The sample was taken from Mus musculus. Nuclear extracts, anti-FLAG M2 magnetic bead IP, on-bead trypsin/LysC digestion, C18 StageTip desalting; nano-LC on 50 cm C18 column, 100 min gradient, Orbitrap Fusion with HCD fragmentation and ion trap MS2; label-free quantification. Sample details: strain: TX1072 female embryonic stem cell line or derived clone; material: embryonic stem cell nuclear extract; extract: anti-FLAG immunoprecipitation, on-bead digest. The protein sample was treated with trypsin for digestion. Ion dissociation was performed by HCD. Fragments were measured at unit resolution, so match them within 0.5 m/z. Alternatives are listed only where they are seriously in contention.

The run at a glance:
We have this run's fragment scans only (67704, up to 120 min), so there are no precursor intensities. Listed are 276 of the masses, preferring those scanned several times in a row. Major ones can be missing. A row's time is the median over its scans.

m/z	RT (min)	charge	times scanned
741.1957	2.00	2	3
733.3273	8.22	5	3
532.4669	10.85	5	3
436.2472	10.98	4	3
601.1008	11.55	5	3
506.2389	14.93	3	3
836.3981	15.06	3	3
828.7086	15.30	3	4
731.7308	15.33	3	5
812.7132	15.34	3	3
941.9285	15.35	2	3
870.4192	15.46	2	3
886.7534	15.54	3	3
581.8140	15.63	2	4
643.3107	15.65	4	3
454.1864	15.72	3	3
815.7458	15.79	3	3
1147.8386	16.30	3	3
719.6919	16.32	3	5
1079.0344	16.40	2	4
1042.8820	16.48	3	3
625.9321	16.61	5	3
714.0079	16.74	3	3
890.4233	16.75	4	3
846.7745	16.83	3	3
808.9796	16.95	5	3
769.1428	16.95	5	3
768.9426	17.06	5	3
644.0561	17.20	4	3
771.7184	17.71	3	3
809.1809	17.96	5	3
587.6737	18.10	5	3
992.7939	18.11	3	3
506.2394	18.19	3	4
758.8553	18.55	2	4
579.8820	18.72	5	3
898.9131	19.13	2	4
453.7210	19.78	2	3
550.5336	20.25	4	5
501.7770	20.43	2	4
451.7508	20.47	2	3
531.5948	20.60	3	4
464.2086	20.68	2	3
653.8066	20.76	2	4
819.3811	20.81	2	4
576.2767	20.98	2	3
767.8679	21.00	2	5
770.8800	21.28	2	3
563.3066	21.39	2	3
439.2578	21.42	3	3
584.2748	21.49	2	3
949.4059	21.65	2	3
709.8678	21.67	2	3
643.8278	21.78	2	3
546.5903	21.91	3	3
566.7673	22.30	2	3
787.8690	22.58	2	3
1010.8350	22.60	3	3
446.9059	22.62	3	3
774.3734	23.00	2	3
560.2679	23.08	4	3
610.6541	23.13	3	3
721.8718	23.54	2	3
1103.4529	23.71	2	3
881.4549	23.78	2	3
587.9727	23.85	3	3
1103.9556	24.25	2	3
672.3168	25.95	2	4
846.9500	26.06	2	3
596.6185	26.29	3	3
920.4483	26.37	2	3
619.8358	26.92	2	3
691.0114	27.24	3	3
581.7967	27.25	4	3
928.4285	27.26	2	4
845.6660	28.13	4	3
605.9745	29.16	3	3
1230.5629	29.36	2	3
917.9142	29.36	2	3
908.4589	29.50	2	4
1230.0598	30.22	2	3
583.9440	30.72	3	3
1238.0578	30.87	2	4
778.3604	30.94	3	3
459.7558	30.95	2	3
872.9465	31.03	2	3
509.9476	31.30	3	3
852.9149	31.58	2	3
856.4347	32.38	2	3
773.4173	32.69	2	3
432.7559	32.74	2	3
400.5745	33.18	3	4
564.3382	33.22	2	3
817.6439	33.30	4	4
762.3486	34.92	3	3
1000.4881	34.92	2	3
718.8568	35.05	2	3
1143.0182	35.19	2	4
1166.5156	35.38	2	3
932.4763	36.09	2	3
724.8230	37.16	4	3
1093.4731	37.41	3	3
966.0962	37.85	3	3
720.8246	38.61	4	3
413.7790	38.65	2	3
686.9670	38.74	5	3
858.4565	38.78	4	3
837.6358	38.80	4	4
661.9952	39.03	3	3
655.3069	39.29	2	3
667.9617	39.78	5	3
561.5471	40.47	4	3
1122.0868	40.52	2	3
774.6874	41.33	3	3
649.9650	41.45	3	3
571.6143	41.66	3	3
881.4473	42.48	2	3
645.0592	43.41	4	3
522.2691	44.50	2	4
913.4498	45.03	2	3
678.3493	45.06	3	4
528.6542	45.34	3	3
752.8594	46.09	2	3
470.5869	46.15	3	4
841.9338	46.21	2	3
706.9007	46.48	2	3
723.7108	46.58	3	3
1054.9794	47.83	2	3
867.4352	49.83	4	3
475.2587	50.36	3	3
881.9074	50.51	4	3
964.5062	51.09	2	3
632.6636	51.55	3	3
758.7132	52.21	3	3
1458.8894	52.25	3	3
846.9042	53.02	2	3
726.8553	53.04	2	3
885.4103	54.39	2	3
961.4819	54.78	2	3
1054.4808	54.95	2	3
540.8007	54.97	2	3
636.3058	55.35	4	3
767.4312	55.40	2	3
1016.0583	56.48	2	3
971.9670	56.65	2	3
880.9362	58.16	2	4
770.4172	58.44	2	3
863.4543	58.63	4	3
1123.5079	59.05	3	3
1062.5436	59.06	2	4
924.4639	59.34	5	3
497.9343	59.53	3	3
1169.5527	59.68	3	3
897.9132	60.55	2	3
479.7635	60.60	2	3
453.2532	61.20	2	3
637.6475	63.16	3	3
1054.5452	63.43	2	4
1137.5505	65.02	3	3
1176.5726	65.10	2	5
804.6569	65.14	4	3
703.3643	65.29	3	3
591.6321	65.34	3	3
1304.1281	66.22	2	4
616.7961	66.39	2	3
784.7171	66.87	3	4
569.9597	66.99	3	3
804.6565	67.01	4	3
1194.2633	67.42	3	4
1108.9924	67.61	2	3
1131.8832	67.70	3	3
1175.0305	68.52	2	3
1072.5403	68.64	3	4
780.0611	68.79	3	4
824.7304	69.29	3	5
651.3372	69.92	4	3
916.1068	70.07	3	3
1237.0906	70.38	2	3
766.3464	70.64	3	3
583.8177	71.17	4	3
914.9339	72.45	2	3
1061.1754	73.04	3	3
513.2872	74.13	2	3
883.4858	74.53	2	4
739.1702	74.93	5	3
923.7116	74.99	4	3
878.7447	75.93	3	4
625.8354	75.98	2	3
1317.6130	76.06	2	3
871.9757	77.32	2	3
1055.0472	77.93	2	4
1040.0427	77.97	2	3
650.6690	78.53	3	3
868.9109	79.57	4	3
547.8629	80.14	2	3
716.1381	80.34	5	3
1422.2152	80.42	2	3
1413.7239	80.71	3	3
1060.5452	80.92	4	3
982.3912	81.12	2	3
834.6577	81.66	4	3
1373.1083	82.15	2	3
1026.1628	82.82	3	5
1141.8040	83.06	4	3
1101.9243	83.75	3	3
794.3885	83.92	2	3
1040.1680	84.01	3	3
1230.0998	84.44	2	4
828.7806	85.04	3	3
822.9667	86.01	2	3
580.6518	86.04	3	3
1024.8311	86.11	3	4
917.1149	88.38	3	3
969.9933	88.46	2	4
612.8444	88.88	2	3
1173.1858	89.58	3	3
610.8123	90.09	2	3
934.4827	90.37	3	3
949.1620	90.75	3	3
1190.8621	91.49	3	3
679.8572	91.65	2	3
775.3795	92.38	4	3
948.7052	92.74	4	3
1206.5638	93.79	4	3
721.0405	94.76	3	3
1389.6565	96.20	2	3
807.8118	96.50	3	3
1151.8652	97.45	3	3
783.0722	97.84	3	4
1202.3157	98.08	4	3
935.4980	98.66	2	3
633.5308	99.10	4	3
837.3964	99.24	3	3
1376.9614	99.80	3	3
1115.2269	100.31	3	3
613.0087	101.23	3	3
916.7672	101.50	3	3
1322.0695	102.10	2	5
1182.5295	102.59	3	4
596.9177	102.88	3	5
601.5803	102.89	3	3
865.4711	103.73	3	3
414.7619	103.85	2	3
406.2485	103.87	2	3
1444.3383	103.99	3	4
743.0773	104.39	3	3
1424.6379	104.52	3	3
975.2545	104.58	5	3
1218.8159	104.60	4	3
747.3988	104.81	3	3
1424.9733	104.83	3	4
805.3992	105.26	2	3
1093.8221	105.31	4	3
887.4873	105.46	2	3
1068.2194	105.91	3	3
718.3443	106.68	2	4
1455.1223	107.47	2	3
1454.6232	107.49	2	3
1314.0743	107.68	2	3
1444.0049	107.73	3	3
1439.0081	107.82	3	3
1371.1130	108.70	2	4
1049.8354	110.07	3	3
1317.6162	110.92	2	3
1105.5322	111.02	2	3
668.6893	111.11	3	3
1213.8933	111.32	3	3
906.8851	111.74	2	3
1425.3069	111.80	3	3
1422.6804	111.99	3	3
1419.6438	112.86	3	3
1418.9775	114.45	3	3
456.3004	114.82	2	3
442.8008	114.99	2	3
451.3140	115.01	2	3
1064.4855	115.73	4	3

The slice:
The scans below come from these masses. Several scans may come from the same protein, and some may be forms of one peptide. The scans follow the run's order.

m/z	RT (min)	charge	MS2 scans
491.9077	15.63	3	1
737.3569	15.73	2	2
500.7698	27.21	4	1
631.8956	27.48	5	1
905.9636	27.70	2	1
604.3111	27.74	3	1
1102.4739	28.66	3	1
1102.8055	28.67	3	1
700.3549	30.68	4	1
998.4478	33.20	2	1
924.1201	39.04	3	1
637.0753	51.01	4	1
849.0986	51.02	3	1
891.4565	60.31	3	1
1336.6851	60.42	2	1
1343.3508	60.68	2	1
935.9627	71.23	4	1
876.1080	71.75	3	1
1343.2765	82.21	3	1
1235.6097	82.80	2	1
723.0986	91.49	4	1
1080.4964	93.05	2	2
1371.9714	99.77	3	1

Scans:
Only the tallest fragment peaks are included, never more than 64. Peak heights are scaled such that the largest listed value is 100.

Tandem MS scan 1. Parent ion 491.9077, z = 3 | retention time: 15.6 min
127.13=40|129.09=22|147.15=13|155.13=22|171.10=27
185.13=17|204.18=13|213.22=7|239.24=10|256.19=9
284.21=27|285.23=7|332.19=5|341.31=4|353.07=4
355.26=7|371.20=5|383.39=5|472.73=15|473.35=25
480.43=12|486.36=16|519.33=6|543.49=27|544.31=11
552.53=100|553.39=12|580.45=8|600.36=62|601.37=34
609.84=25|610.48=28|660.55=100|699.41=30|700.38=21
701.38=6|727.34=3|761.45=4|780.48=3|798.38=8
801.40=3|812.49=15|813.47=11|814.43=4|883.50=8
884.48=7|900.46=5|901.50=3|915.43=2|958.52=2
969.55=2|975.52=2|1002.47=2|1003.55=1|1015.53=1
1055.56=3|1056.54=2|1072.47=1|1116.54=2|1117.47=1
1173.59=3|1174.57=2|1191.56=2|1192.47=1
ID: GPTDWRLENSNGK 99%
From: Putative RNA-binding protein Luc7-like 1 (Luc7l, Q9CYI4)
Interpreted peaks: 147.15 -> y1; 204.18 -> y2; 519.33 -> y5; 761.45 -> y7; 552.53 -> y9 2+; 609.84 -> y10 2+; 660.55 -> y11 2+; 473.35 -> y12 3+; 155.13 -> b2; 256.19 -> b3; 371.20 -> b4; 129.09 -> y1-H2O; 900.46 -> y8-NH3; 543.49 -> y9-H2O 2+; 353.07 -> b4-H2O; 127.13 -> a2; 486.36 -> prec-H2O 3+; 901.50 -> y8-NH3 iso1

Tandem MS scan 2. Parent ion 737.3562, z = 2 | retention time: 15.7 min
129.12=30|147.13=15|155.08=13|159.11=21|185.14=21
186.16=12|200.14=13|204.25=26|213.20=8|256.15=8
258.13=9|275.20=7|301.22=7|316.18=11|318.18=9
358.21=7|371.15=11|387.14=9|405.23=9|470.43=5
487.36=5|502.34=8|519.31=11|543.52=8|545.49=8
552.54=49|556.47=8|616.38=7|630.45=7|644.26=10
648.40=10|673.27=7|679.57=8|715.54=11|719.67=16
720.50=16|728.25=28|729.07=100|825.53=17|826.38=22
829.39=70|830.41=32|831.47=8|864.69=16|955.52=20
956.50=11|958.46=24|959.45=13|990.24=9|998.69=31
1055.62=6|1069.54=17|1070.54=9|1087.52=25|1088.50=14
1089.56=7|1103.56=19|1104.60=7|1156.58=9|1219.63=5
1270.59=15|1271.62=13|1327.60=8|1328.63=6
Same neutral mass as scan 1, in a different charge state and at about the same time. Shared peaks include that scan's b2, b3, b4, y1, y2, y5 and y9 2+.
ID: GPTDWRLENSNGK 99%
From: Putative RNA-binding protein Luc7-like 1 (Luc7l, Q9CYI4)
Interpreted peaks: 147.13 -> y1; 204.25 -> y2; 318.18 -> y3; 405.23 -> y4; 519.31 -> y5; 648.40 -> y6; 1103.56 -> y9; 552.54 -> y9 2+; 155.08 -> b2; 256.15 -> b3; 371.15 -> b4; 826.38 -> b7; 955.52 -> b8; 1069.54 -> b9; 1156.58 -> b10; 1270.59 -> b11; 1327.60 -> b12; 129.12 -> y1-H2O; 301.22 -> y3-NH3; 387.14 -> y4-H2O; 502.34 -> y5-NH3; 543.52 -> y9-H2O 2+; 728.25 -> prec-H2O 2+; 159.11 -> immonium W; 956.50 -> b8 iso1; 1070.54 -> b9 iso1; 1104.60 -> y9 iso1; 1271.62 -> b11 iso1; 1328.63 -> b12 iso1

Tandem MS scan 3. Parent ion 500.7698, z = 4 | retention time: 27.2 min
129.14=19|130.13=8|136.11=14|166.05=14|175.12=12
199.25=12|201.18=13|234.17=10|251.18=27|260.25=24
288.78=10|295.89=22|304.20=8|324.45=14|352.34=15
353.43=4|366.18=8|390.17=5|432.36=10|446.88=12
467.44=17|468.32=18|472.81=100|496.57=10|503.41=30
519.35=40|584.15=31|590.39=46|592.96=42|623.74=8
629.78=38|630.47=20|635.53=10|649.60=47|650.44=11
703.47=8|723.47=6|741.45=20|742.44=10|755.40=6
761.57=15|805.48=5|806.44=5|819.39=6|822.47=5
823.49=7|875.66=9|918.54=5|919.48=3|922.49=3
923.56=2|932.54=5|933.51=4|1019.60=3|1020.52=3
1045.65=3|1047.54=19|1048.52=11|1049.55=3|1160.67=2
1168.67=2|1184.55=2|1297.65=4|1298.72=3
ID: IHDLALRADYEIASKER 99%
From: Putative RNA-binding protein Luc7-like 1 (Luc7l, Q9CYI4)
Interpreted peaks: 175.12 -> y1; 304.20 -> y2; 432.36 -> y3; 519.35 -> y4; 260.25 -> y4 2+; 590.39 -> y5; 295.89 -> y5 2+; 703.47 -> y6; 352.34 -> y6 2+; 446.88 -> y11 3+; 761.57 -> y13 2+; 875.66 -> y15 2+; 584.15 -> y15 3+; 629.78 -> y16 3+; 251.18 -> b2; 366.18 -> b3; 819.39 -> b7; 503.41 -> b9 2+; 1168.67 -> b10; 1297.65 -> b11; 649.60 -> b11 2+; 741.45 -> b13 2+; 496.57 -> prec-H2O 4+; 136.11 -> immonium Y; 1298.72 -> b11 iso1

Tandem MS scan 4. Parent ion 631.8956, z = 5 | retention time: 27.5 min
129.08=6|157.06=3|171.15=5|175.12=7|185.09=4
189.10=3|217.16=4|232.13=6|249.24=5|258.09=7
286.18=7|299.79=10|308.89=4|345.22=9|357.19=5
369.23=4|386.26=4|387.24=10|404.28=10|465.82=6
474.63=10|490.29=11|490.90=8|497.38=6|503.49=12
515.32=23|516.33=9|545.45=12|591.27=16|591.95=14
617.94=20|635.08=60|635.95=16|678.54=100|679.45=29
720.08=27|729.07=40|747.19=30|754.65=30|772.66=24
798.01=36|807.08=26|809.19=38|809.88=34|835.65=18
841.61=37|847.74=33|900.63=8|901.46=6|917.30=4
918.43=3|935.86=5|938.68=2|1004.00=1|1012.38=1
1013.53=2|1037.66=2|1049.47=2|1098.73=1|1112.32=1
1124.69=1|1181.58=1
ID: RETQTDSVSRYDSSSTSSSDRYDSLLGR 99%
From: Protein phosphatase 1 regulatory subunit 12A (Ppp1r12a, Q9DBR7)
Interpreted peaks: 175.12 -> y1; 232.13 -> y2; 345.22 -> y3; 545.45 -> y5; 490.29 -> y8 2+; 1181.58 -> y10; 591.27 -> y10 2+; 635.08 -> y11 2+; 678.54 -> y12 2+; 729.07 -> y13 2+; 772.66 -> y14 2+; 747.19 -> y20 3+; 809.19 -> y22 3+; 847.74 -> y23 3+; 286.18 -> b2; 387.24 -> b3; 515.32 -> b4; 308.89 -> b5 2+; 720.08 -> b12 2+; 157.06 -> y1-H2O; 369.23 -> b3-H2O; 497.38 -> b4-H2O; 798.01 -> b14-H2O 2+; 129.08 -> a1; 807.08 -> b14 2+ or y15-H2O 2+; 841.61 -> b15-H2O 2+ or y23-H2O 3+; 516.33 -> b4 iso1

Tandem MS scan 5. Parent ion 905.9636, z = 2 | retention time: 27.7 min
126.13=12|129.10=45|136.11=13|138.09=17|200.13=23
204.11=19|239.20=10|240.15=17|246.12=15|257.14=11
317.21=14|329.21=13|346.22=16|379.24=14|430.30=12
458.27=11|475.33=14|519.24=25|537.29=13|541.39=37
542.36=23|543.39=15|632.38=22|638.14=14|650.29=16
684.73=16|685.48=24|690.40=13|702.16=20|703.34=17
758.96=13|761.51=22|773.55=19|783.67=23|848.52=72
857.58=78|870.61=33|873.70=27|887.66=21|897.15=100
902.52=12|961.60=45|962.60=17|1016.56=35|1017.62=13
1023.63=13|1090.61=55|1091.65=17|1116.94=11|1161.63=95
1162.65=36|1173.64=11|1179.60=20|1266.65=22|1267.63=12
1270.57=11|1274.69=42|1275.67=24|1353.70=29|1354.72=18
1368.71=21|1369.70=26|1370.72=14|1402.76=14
ID: TGSYGALAEISASKEAQK 99%
From: Protein phosphatase 1 regulatory subunit 12A (Ppp1r12a, Q9DBR7)
Interpreted peaks: 346.22 -> y3; 475.33 -> y4; 690.40 -> y6; 761.51 -> y7; 848.52 -> y8; 961.60 -> y9; 1090.61 -> y10; 1161.63 -> y11; 1274.69 -> y12; 638.14 -> y12 2+; 1402.76 -> y14; 702.16 -> y14 2+; 783.67 -> y15 2+; 246.12 -> b3; 537.29 -> b6; 650.29 -> b7; 129.10 -> y1-H2O; 257.14 -> y2-H2O; 329.21 -> y3-NH3; 458.27 -> y4-NH3; 519.24 -> b6-H2O; 632.38 -> b7-H2O; 897.15 -> prec-H2O 2+; 136.11 -> immonium Y; 962.60 -> y9 iso1; 1091.65 -> y10 iso1; 1162.65 -> y11 iso1; 1275.67 -> y12 iso1

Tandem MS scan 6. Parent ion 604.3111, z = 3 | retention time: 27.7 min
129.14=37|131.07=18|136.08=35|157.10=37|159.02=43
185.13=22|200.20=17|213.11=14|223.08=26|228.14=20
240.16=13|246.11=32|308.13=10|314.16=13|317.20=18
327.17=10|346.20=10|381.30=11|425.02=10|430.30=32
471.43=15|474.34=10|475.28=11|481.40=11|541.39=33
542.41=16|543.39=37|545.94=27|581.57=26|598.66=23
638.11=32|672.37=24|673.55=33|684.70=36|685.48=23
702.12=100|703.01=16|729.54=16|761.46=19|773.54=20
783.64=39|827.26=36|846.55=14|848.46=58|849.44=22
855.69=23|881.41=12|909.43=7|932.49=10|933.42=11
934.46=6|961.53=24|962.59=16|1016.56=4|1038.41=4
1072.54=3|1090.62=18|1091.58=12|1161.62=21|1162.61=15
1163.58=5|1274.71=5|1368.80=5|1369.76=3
The same neutral mass as scan 5, in a different charge state and at about the same time. Recurring here: that scan's y8, y9, y10, y11, y12, y12 2+, y14 2+ and y15 2+.
ID: TGSYGALAEISASKEAQK 99%
From: Protein phosphatase 1 regulatory subunit 12A (Ppp1r12a, Q9DBR7)
Interpreted peaks: 346.20 -> y3; 475.28 -> y4; 761.46 -> y7; 848.46 -> y8; 425.02 -> y8 2+; 961.53 -> y9; 481.40 -> y9 2+; 1090.62 -> y10; 545.94 -> y10 2+; 1161.62 -> y11; 581.57 -> y11 2+; 1274.71 -> y12; 638.11 -> y12 2+; 673.55 -> y13 2+; 702.12 -> y14 2+; 783.64 -> y15 2+; 827.26 -> y16 2+; 855.69 -> y17 2+; 159.02 -> b2; 246.11 -> b3; 129.14 -> y1-H2O; 672.37 -> y6-H2O; 1072.54 -> y10-H2O; 846.55 -> y17-H2O 2+; 228.14 -> b3-H2O; 131.07 -> a2; 381.30 -> y7 2+ or a4; 598.66 -> prec-H2O 3+; 136.08 -> immonium Y; 849.44 -> y8 iso1; 962.59 -> y9 iso1; 1091.58 -> y10 iso1; 1162.61 -> y11 iso1

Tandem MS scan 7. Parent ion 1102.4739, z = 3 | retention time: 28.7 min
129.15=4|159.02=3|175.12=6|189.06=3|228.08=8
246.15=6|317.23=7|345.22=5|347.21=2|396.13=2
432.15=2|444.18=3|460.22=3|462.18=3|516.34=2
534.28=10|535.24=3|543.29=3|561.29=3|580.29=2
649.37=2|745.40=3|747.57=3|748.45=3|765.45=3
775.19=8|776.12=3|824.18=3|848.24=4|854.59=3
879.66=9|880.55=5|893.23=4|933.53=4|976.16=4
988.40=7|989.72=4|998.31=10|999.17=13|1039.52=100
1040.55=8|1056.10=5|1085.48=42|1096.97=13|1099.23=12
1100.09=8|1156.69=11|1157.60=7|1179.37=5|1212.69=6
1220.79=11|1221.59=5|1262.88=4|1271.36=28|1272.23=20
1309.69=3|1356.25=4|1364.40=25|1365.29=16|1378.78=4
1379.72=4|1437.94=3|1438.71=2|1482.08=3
ID: STGVSFWTQDSDENEQERQSDTEDGSSKR 99%
From: Protein phosphatase 1 regulatory subunit 12A (Ppp1r12a, Q9DBR7)
Interpreted peaks: 175.12 -> y1; 534.28 -> y5; 649.37 -> y6; 933.53 -> y16 2+; 998.31 -> y17 2+; 1099.23 -> y19 2+; 1220.79 -> y21 2+; 1271.36 -> y22 2+; 1364.40 -> y23 2+; 189.06 -> b2; 246.15 -> b3; 345.22 -> b4; 432.15 -> b5; 765.45 -> b7; 460.22 -> y4-NH3; 516.34 -> y5-H2O; 228.08 -> b3-H2O; 561.29 -> b6-H2O; 317.23 -> a4; 1156.69 -> b20 2+ or y20 2+; 159.02 -> immonium W; 535.24 -> y5 iso1

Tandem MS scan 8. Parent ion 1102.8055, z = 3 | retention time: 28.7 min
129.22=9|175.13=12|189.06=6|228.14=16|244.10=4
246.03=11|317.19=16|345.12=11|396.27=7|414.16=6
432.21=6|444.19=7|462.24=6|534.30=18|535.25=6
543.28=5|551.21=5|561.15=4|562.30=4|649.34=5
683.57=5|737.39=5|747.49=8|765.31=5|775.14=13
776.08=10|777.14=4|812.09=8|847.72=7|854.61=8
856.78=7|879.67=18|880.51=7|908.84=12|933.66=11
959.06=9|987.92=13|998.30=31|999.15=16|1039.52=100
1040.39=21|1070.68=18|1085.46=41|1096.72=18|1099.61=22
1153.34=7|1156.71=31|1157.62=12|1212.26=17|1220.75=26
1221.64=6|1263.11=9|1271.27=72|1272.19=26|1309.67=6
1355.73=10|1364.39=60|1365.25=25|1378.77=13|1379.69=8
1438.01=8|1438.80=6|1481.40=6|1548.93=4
ID: STGVSFWTQDSDENEQERQ[Deamidated]SDTEDGSSKR 40% or STGVSFWTQDSDENEQ[Deamidated]ERQSDTEDGSSKR 30% or STGVSFWTQDSDEN[Deamidated]EQERQSDTEDGSSKR 20%
From: Protein phosphatase 1 regulatory subunit 12A (Ppp1r12a, Q9DBR7)
Interpreted peaks for the first candidate: 175.13 -> y1; 534.30 -> y5; 649.34 -> y6; 879.67 -> y8; 998.30 -> y17 2+; 1099.61 -> y19 2+; 1271.27 -> y22 2+; 1364.39 -> y23 2+; 1438.01 -> y24 2+; 959.06 -> y24 3+; 189.06 -> b2; 246.03 -> b3; 345.12 -> b4; 432.21 -> b5; 765.31 -> b7; 1212.26 -> y21-H2O 2+; 1355.73 -> y23-H2O 2+; 228.14 -> b3-H2O; 414.16 -> b5-H2O; 561.15 -> b6-H2O; 747.49 -> b7-H2O; 317.19 -> a4; 551.21 -> a6; 737.39 -> a7; 1156.71 -> y20 2+ or b20 2+; 535.25 -> y5 iso1; 880.51 -> y8 iso1

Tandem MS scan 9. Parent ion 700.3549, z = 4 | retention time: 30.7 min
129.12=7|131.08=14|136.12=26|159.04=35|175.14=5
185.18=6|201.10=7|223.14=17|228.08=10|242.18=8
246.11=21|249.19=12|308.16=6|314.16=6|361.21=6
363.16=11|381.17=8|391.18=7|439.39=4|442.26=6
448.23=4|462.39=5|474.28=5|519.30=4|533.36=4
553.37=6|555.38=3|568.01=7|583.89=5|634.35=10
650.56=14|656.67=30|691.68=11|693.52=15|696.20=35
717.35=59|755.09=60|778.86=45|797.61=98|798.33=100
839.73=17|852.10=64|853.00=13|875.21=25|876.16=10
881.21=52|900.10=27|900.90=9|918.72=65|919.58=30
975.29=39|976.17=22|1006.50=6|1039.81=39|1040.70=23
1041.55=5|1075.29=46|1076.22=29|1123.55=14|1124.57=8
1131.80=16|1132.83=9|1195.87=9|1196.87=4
Relative to scan 5, this peptide measures about 987.48 Da heavier. The peaks in common include that scan's b3. Moved by the same mass, divided by the ion's charge: scan 5's y12 2+ to 1131.80 (y21 2+ here), y14 2+ to 1195.87 (y23 2+ here).
ID: TGSYGALAEISASKEAQKEKDTAGVMR 99%
From: Protein phosphatase 1 regulatory subunit 12A (Ppp1r12a, Q9DBR7)
Interpreted peaks: 175.14 -> y1; 462.39 -> y4; 533.36 -> y5; 634.35 -> y6; 439.39 -> y8 2+; 1006.50 -> y9; 568.01 -> y10 2+; 839.73 -> y15 2+; 875.21 -> y16 2+; 583.89 -> y16 3+; 918.72 -> y17 2+; 975.29 -> y18 2+; 1039.81 -> y19 2+; 693.52 -> y19 3+; 1075.29 -> y20 2+; 717.35 -> y20 3+; 1131.80 -> y21 2+; 755.09 -> y21 3+; 778.86 -> y22 3+; 1195.87 -> y23 2+; 797.61 -> y23 3+; 852.10 -> y24 3+; 881.21 -> y25 3+; 900.10 -> y26 3+; 159.04 -> b2; 246.11 -> b3; 228.08 -> b3-H2O; 391.18 -> b4-H2O; 448.23 -> b5-H2O; 519.30 -> b6-H2O; 131.08 -> a2; 381.17 -> a4; 650.56 -> y18 3+ or b7; 696.20 -> prec-H2O 4+; 136.12 -> immonium Y

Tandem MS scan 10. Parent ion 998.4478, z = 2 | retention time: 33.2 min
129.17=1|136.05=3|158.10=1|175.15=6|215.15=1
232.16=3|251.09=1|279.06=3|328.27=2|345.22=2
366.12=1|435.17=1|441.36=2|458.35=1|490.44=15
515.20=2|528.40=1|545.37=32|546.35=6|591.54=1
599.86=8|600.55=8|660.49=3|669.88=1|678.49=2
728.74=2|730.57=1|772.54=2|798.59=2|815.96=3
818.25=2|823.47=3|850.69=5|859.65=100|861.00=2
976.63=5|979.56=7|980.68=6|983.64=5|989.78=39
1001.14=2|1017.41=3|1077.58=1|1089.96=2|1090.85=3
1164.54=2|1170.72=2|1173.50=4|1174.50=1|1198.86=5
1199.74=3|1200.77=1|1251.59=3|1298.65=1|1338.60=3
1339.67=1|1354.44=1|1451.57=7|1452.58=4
Relative to scan 4, this peptide measures about 1159.56 Da lighter. The peaks in common include scan 4's y1, y2, y3, y5, y12 2+ and y14 2+.
ID: YDSSSTSSSDRYDSLLGR 99%
From: Protein phosphatase 1 regulatory subunit 12A (Ppp1r12a, Q9DBR7)
Interpreted peaks: 175.15 -> y1; 232.16 -> y2; 345.22 -> y3; 458.35 -> y4; 545.37 -> y5; 660.49 -> y6; 823.47 -> y7; 979.56 -> y8; 678.49 -> y12 2+; 772.54 -> y14 2+; 815.96 -> y15 2+; 859.65 -> y16 2+; 279.06 -> b2; 366.12 -> b3; 1017.41 -> b10; 1173.50 -> b11; 1451.57 -> b13; 1251.59 -> y11-NH3; 1338.60 -> y12-NH3; 435.17 -> b4-H2O; 251.09 -> a2; 989.78 -> prec-H2O 2+; 546.35 -> y5 iso1; 1174.50 -> b11 iso1; 1339.67 -> y12-NH3 iso1; 1452.58 -> b13 iso1

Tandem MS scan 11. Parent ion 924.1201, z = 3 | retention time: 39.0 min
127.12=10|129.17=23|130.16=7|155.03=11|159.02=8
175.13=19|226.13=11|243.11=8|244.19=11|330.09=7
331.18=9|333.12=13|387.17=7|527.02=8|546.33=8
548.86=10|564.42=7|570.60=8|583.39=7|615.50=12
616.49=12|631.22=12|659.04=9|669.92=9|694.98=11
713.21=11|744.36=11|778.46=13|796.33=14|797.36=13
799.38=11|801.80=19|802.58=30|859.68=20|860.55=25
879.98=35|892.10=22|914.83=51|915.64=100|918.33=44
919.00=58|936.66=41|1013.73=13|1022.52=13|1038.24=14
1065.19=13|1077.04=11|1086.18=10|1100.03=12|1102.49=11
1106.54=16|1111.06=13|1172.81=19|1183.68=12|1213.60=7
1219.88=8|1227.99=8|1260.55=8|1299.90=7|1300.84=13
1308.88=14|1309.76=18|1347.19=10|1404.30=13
ID: LRRM[Oxidation]PEVPGLQSAPSCWTTLCHDR selected as M+1 40%
From: Vacuolar protein sorting-associated protein 16 homolog (Vps16, Q920Q4), if the peptide is right
Interpreted peaks: 175.13 -> y1; 744.36 -> y6; 802.58 -> y14 2+; 859.68 -> y15 2+; 936.66 -> y17 2+; 1172.81 -> y21 2+; 799.38 -> b6; 527.02 -> b9 2+; 583.39 -> b10 2+; 546.33 -> b15 3+; 1013.73 -> b18 2+; 159.02 -> immonium W

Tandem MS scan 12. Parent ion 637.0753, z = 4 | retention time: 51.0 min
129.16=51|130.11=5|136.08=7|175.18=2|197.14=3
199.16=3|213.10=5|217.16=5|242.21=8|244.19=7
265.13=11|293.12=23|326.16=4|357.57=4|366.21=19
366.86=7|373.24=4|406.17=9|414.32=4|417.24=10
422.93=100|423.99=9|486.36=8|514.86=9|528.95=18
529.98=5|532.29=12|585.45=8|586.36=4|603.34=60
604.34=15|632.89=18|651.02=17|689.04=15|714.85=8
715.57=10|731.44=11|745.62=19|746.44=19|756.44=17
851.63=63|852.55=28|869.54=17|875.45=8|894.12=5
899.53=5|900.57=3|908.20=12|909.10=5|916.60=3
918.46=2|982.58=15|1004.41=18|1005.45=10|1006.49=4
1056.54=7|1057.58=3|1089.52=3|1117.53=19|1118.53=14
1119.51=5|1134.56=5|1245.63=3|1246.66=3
ID: RISEMEEELKMLPDLKADNQR 99%
From: Protein phosphatase 1 regulatory subunit 12A (Ppp1r12a, Q9DBR7)
Interpreted peaks: 175.18 -> y1; 417.24 -> y3; 532.29 -> y4; 603.34 -> y5; 731.44 -> y6; 366.21 -> y6 2+; 422.93 -> y7 2+; 1056.54 -> y9; 528.95 -> y9 2+; 651.02 -> y11 2+; 714.85 -> y12 2+; 514.86 -> y13 3+; 486.36 -> b4; 875.45 -> b7; 1004.41 -> b8; 1117.53 -> b9; 1245.63 -> b10; 689.04 -> b11 2+; 745.62 -> b12 2+; 851.63 -> b14 2+; 908.20 -> b15 2+; 129.16 -> a1; 242.21 -> a2; 1089.52 -> a9; 632.89 -> prec-H2O 4+; 604.34 -> y5 iso1; 1005.45 -> b8 iso1; 1057.58 -> y9 iso1; 1118.53 -> b9 iso1

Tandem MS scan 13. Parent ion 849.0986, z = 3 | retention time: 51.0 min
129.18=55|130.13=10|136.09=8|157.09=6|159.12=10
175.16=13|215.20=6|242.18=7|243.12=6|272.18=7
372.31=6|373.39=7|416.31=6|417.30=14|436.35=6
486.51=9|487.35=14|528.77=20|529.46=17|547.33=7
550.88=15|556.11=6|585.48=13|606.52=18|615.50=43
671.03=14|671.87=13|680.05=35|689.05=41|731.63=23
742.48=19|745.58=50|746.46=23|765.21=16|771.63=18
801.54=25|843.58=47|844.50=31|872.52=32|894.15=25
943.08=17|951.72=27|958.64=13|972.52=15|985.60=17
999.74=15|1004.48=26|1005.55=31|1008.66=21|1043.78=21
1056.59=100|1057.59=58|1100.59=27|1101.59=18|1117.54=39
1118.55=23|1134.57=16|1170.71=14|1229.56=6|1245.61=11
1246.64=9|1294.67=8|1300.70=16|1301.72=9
Same neutral mass as scan 12, in a different charge state and at about the same time. Recurring here: scan 12's b9, b10, b11 2+, b12 2+, y1, y3, y9 and y9 2+.
ID: RISEMEEELKMLPDLKADNQR 99%
From: Protein phosphatase 1 regulatory subunit 12A (Ppp1r12a, Q9DBR7)
Interpreted peaks: 175.16 -> y1; 417.30 -> y3; 844.50 -> y7; 1056.59 -> y9; 528.77 -> y9 2+; 585.48 -> y10 2+; 1300.70 -> y11; 771.63 -> y13 2+; 136.09 -> b2 2+; 1004.48 -> b8; 1117.54 -> b9; 1245.61 -> b10; 689.05 -> b11 2+; 745.58 -> b12 2+; 157.09 -> y1-H2O; 1100.59 -> b9-NH3; 680.05 -> b11-H2O 2+; 129.18 -> a1; 242.18 -> a2; 1057.59 -> y9 iso1; 1101.59 -> b9-NH3 iso1; 1118.55 -> b9 iso1; 1246.64 -> b10 iso1; 1301.72 -> y11 iso1

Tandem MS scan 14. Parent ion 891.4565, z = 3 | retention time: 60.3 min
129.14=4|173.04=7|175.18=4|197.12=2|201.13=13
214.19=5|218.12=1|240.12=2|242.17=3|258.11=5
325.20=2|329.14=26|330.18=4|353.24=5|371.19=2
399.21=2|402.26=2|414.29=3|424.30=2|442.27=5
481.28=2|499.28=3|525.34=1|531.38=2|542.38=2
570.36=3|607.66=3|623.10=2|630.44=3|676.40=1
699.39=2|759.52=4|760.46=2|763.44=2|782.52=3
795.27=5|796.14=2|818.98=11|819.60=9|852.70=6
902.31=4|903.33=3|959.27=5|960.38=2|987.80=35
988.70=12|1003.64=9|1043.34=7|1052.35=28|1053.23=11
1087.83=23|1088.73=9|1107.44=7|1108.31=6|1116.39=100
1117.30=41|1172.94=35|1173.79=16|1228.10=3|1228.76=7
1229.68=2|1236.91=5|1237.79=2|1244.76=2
ID: AEQLGAEGNVDESQKILMEVEKVR 99%
From: Putative RNA-binding protein Luc7-like 1 (Luc7l, Q9CYI4)
Interpreted peaks: 175.18 -> y1; 402.26 -> y3; 531.38 -> y4; 630.44 -> y5; 759.52 -> y6; 1003.64 -> y8; 1244.76 -> y10; 852.70 -> y14 2+; 902.31 -> y15 2+; 959.27 -> y16 2+; 987.80 -> y17 2+; 1052.35 -> y18 2+; 1087.83 -> y19 2+; 1116.39 -> y20 2+; 1172.94 -> y21 2+; 1236.91 -> y22 2+; 201.13 -> b2; 329.14 -> b3; 442.27 -> b4; 499.28 -> b5; 570.36 -> b6; 699.39 -> b7; 818.98 -> y22-H2O 3+; 424.30 -> b4-H2O; 173.04 -> a2; 414.29 -> a4; 760.46 -> y6 iso1

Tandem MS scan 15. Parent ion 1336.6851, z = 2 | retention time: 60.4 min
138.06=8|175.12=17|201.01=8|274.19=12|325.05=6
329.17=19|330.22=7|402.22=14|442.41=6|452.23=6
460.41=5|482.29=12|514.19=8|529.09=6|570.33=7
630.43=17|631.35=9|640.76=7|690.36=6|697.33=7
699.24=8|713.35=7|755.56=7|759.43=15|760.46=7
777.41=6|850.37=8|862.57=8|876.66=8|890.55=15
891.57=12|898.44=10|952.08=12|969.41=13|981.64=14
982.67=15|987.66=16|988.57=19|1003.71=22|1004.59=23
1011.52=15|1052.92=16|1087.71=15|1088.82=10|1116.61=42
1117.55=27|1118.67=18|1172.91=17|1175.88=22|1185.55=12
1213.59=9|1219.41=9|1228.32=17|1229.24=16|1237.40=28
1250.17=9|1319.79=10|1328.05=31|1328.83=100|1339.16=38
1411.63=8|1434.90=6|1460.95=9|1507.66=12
The same neutral mass as scan 14, at another charge and at about the same time. Shared peaks include that scan's y1, y3, y5, y6, y8, y17 2+, y19 2+ and y21 2+.
ID: AEQLGAEGNVDESQKILMEVEKVR 99%
From: Putative RNA-binding protein Luc7-like 1 (Luc7l, Q9CYI4)
Interpreted peaks: 175.12 -> y1; 274.19 -> y2; 402.22 -> y3; 630.43 -> y5; 759.43 -> y6; 890.55 -> y7; 1003.71 -> y8; 1116.61 -> y9; 987.66 -> y17 2+; 1087.71 -> y19 2+; 1172.91 -> y21 2+; 201.01 -> b2; 329.17 -> b3; 442.41 -> b4; 570.33 -> b6; 699.24 -> b7; 969.41 -> b10; 1213.59 -> b12; 514.19 -> y4-NH3; 482.29 -> b5-NH3; 1411.63 -> b14-NH3; 1185.55 -> a12; 1328.05 -> prec-H2O 2+; 631.35 -> y5 iso1; 760.46 -> y6 iso1; 1117.55 -> y9 iso1

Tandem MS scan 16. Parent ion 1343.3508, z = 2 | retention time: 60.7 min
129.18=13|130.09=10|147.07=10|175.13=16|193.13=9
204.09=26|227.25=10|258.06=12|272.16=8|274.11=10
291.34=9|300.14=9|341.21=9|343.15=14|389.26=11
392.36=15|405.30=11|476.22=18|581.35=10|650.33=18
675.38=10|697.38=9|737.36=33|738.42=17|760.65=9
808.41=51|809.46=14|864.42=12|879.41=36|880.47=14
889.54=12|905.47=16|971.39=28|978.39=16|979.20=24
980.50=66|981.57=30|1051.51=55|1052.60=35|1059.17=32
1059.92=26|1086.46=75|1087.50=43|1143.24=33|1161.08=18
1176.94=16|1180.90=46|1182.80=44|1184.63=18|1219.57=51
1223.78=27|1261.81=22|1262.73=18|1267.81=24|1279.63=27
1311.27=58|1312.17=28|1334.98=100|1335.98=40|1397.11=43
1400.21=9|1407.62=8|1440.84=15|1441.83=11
ID: not identified

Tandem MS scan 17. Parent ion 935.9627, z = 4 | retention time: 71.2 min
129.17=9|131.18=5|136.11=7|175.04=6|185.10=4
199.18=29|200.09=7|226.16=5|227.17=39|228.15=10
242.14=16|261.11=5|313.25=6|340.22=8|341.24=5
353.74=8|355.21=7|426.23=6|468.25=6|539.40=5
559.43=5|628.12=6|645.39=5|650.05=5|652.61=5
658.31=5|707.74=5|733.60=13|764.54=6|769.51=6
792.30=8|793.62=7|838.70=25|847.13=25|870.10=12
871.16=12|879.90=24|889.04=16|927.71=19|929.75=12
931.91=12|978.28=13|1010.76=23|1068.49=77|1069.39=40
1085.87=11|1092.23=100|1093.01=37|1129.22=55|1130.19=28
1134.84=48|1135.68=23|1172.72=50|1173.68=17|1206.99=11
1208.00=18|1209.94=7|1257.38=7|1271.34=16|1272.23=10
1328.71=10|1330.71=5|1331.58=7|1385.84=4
ID: LLIQAGYDVNIKDYDGWTPLHAAAHWGKEEACR 99%
From: Protein phosphatase 1 regulatory subunit 12A (Ppp1r12a, Q9DBR7)
Interpreted peaks: 792.30 -> y7; 978.28 -> y8; 1257.38 -> y11; 733.60 -> y13 2+; 838.70 -> y15 2+; 889.04 -> y16 2+; 1010.76 -> y18 2+; 1271.34 -> y22 2+; 1092.23 -> y29 3+; 1134.84 -> y30 3+; 227.17 -> b2; 340.22 -> b3; 468.25 -> b4; 539.40 -> b5; 261.11 -> y2-NH3; 199.18 -> a2; 1068.49 -> y19 2+ or y28 3+; 1172.72 -> y31 3+ or a11; 1206.99 -> y21 2+ or b21 2+; 1328.71 -> y12 or b12; 136.11 -> immonium Y

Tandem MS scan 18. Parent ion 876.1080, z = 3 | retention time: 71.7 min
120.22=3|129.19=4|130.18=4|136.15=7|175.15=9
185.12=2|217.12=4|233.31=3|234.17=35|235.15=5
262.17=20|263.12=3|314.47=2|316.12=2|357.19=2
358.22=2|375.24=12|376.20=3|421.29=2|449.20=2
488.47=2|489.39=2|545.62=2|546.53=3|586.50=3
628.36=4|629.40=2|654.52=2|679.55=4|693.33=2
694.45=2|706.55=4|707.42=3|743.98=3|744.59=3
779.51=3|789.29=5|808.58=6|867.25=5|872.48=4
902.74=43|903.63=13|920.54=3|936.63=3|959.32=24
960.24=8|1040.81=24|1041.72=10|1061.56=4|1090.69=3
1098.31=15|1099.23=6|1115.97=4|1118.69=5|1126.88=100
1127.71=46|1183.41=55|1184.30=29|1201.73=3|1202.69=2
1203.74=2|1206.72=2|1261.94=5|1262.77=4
ID: NFIGDYIGMEERPELQQFVGKR 99%
From: Unconventional myosin-Ie (Myo1e, E9Q634)
Interpreted peaks: 175.15 -> y1; 1201.73 -> y10; 679.55 -> y11 2+; 743.98 -> y12 2+; 808.58 -> y13 2+; 902.74 -> y15 2+; 959.32 -> y16 2+; 1040.81 -> y17 2+; 1098.31 -> y18 2+; 1126.88 -> y19 2+; 1183.41 -> y20 2+; 789.29 -> y20 3+; 262.17 -> b2; 375.24 -> b3; 357.19 -> b3-H2O; 234.17 -> a2; 120.22 -> immonium F; 136.15 -> immonium Y; 376.20 -> b3 iso1; 1202.69 -> y10 iso1

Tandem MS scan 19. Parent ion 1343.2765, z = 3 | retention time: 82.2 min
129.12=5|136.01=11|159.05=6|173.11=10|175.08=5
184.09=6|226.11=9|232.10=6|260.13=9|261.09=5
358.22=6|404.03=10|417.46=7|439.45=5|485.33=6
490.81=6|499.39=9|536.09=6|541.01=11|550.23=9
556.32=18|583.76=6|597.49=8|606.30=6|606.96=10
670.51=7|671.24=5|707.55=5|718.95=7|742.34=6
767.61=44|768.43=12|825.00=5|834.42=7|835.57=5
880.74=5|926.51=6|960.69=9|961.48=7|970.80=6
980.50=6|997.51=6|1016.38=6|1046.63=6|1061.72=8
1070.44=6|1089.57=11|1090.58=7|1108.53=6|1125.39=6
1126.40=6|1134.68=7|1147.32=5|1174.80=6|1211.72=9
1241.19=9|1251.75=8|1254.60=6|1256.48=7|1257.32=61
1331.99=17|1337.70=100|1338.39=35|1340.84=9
ID: QMPYFGEKEVEMYQGAAQYEN[Deamidated]PPHIYALADSMYR 50% or QMPYFGEKEVEMYQGAAQYENPPHIYALADSMYR selected as M+1 35% or QMPYFGEKEVEMYQGAAQ[Deamidated]YENPPHIYALADSMYR 10%
From: Unconventional myosin-Ie (Myo1e, E9Q634)
Interpreted peaks for the first candidate: 175.08 -> y1; 556.32 -> y4; 671.24 -> y5; 742.34 -> y6; 926.51 -> y8; 1089.57 -> y9; 718.95 -> y12 2+; 767.61 -> y13 2+; 825.00 -> y14 2+; 1070.44 -> y18 2+; 1134.68 -> y20 2+; 1257.32 -> y32 3+; 260.13 -> b2; 1338.39 -> b11; 232.10 -> a2; 1337.70 -> prec-H2O 3+; 136.01 -> immonium Y; 1090.58 -> y9 iso1

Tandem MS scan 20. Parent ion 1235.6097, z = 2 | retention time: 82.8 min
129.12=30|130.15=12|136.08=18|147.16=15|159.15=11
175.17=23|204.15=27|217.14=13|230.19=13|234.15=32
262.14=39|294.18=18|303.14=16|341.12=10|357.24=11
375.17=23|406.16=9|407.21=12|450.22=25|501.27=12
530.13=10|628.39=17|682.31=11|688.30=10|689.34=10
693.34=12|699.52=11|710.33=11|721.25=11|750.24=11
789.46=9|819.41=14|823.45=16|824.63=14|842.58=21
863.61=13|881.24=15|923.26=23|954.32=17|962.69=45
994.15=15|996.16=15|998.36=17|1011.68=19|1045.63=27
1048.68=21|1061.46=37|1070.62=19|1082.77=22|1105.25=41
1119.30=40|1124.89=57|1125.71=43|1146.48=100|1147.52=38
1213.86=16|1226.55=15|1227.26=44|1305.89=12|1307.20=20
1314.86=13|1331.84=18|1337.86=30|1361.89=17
Compared with scan 18, this peptide measures about 156.10 Da lighter. Recurring here: scan 18's b2 and b3. Shifted by that mass, divided by the ion's charge: scan 18's y10 to 1045.63 (y9 here), y16 2+ to 881.24 (y15 2+ here), y17 2+ to 962.69 (y16 2+ here), y19 2+ to 1048.68 (y18 2+ here), y20 2+ to 1105.25 (y19 2+ here).
ID: NFIGDYIGMEERPELQQFVGK 99%
From: Unconventional myosin-Ie (Myo1e, E9Q634)
Interpreted peaks: 147.16 -> y1; 204.15 -> y2; 303.14 -> y3; 450.22 -> y4; 819.41 -> y7; 1045.63 -> y9; 881.24 -> y15 2+; 962.69 -> y16 2+; 1048.68 -> y18 2+; 1105.25 -> y19 2+; 262.14 -> b2; 375.17 -> b3; 710.33 -> b6; 823.45 -> b7; 129.12 -> y1-H2O; 688.30 -> y6-H2O; 357.24 -> b3-H2O; 693.34 -> b6-NH3; 234.15 -> a2; 682.31 -> a6; 1226.55 -> prec-H2O 2+; 136.08 -> immonium Y

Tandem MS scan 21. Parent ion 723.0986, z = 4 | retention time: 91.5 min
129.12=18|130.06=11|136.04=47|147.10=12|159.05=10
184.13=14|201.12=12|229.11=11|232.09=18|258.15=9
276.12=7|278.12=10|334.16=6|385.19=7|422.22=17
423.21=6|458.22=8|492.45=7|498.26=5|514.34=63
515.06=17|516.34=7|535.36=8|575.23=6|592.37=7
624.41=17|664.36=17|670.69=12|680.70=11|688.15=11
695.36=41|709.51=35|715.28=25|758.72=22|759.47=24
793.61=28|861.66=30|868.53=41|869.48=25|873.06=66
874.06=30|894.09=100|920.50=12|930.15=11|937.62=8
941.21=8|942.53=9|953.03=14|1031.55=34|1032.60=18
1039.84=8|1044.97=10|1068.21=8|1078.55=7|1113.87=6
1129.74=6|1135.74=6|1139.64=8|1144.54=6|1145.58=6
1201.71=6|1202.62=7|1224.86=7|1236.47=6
ID: AMEKDHEEYNIGVLDIYGFEIFQK selected as M+1 35% or AMEKDHEEYN[Deamidated]IGVLDIYGFEIFQK 25%
From: Unconventional myosin-Ie (Myo1e, E9Q634), if the peptide is right
Interpreted peaks for the first candidate: 147.10 -> y1; 422.22 -> y3; 535.36 -> y4; 664.36 -> y5; 868.53 -> y7; 1031.55 -> y8; 516.34 -> y8 2+; 1144.54 -> y9; 575.23 -> b5; 624.41 -> b10 2+; 680.70 -> b11 2+; 709.51 -> b12 2+; 758.72 -> b13 2+; 873.06 -> b15 2+; 1039.84 -> b18 2+; 129.12 -> y1-H2O; 258.15 -> y2-NH3; 695.36 -> b6-NH3; 920.50 -> b16-H2O 2+; 136.04 -> immonium Y; 423.21 -> y3 iso1; 869.48 -> y7 iso1; 1032.60 -> y8 iso1

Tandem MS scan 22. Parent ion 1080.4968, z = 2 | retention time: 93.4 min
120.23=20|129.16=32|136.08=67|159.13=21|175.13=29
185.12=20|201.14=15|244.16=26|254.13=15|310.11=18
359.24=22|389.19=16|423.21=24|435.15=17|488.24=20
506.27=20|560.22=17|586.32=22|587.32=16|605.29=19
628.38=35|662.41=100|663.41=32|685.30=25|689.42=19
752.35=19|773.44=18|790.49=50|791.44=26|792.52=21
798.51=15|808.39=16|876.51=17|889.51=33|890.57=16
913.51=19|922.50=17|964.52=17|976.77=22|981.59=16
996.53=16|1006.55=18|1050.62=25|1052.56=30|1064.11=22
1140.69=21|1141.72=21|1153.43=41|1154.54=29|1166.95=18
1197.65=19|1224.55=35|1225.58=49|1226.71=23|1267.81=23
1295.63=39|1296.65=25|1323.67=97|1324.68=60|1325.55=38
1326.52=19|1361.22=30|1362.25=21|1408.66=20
ID: FDDGAVFLAACSSGDTDEVLK 99%
From: Protein phosphatase 1 regulatory subunit 12A (Ppp1r12a, Q9DBR7)
Interpreted peaks: 359.24 -> y3; 876.51 -> y8; 1050.62 -> y10; 1153.43 -> y11; 1224.55 -> y12; 1295.63 -> y13; 1408.66 -> y14; 435.15 -> b4; 506.27 -> b5; 605.29 -> b6; 752.35 -> b7; 1197.65 -> b12; 129.16 -> y1-H2O; 586.32 -> y5-NH3; 1323.67 -> b14-H2O; 488.24 -> y4 or b5-H2O; 1154.54 -> y11 iso1; 1296.65 -> y13 iso1; 1324.68 -> b14-H2O iso1

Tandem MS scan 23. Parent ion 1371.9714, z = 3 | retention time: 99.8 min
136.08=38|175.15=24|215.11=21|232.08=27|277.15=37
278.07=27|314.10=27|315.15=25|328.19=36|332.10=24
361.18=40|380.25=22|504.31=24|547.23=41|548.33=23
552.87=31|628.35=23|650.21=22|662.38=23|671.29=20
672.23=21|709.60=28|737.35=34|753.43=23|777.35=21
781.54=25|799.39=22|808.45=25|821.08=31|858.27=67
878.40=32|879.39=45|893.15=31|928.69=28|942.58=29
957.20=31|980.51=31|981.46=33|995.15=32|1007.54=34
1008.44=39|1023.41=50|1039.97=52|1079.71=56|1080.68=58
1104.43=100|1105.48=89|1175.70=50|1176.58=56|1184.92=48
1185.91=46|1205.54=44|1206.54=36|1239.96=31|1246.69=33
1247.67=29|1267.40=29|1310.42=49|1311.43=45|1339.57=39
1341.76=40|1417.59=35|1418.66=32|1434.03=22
ID: YIVSQLGLTRDPLEEMAQLSSYDSPDTPETDDSVEGR 99%
From: Microtubule-associated serine/threonine-protein kinase 2 (Mast2, Q60592)
Interpreted peaks: 175.15 -> y1; 232.08 -> y2; 361.18 -> y3; 547.23 -> y5; 662.38 -> y6; 777.35 -> y7; 878.40 -> y8; 1007.54 -> y9; 504.31 -> y9 2+; 1104.43 -> y10; 552.87 -> y10 2+; 1205.54 -> y11; 1417.59 -> y13; 709.60 -> y13 2+; 277.15 -> b2; 1246.69 -> b11; 672.23 -> b12 2+; 1023.41 -> b18 2+; 1079.71 -> b19 2+; 215.11 -> y2-NH3; 136.08 -> immonium Y; 1105.48 -> y10 iso1; 1206.54 -> y11 iso1; 1247.67 -> b11 iso1; 1418.66 -> y13 iso1

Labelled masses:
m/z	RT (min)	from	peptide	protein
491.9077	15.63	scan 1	GPTDWRLENSNGK	Luc7l
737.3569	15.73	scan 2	GPTDWRLENSNGK	Luc7l
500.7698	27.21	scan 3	IHDLALRADYEIASKER	Luc7l
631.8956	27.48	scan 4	RETQTDSVSRYDSSSTSSSDRYDSLLGR	Ppp1r12a
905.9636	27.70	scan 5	TGSYGALAEISASKEAQK	Ppp1r12a
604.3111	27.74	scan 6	TGSYGALAEISASKEAQK	Ppp1r12a
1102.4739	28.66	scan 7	STGVSFWTQDSDENEQERQSDTEDGSSKR	Ppp1r12a
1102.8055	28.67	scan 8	STGVSFWTQDSDENEQERQ[Deamidated]SDTEDGSSKR (site uncertain)	Ppp1r12a
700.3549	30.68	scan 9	TGSYGALAEISASKEAQKEKDTAGVMR	Ppp1r12a
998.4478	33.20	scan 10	YDSSSTSSSDRYDSLLGR	Ppp1r12a
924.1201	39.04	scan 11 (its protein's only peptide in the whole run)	LRRM[Oxidation]PEVPGLQSAPSCWTTLCHDR selected as M+1 (only a guess)	Vps16, if the peptide is right (rests on one peptide)
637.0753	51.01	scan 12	RISEMEEELKMLPDLKADNQR	Ppp1r12a
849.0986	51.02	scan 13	RISEMEEELKMLPDLKADNQR	Ppp1r12a
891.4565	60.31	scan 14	AEQLGAEGNVDESQKILMEVEKVR	Luc7l
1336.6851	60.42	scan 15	AEQLGAEGNVDESQKILMEVEKVR	Luc7l
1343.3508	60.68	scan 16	not assigned	-
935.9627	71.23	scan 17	LLIQAGYDVNIKDYDGWTPLHAAAHWGKEEACR	Ppp1r12a
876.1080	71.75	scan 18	NFIGDYIGMEERPELQQFVGKR	Myo1e
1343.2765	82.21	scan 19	QMPYFGEKEVEMYQGAAQYEN[Deamidated]PPHIYALADSMYR (modification uncertain)	Myo1e
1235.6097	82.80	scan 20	NFIGDYIGMEERPELQQFVGK	Myo1e
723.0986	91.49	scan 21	AMEKDHEEYNIGVLDIYGFEIFQK selected as M+1 (only a guess)	Myo1e, if the peptide is right
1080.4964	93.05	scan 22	FDDGAVFLAACSSGDTDEVLK	Ppp1r12a
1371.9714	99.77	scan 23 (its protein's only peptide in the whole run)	YIVSQLGLTRDPLEEMAQLSSYDSPDTPETDDSVEGR	Mast2 (rests on one peptide)

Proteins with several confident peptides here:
- Scans 1, 2, 3, 14 and 15: 3 peptides of Putative RNA-binding protein Luc7-like 1 (Luc7l, Q9CYI4). These scans cover residues 62-78, 140-163 and 345-357 of its 371 residues.
- Scans 4, 5, 6, 7, 8, 9, 10, 12, 13, 17 and 22: 8 peptides of Protein phosphatase 1 regulatory subunit 12A (Ppp1r12a, Q9DBR7). These scans cover residues 38-58, 217-249, 443-469, 851-906 and 992-1012 of its 1029 residues.
- Scans 18, 19 and 20: 3 peptides of Unconventional myosin-Ie (Myo1e, E9Q634). These scans cover residues 64-97 and 740-761 of its 1107 residues. Scan 21 may belong here too.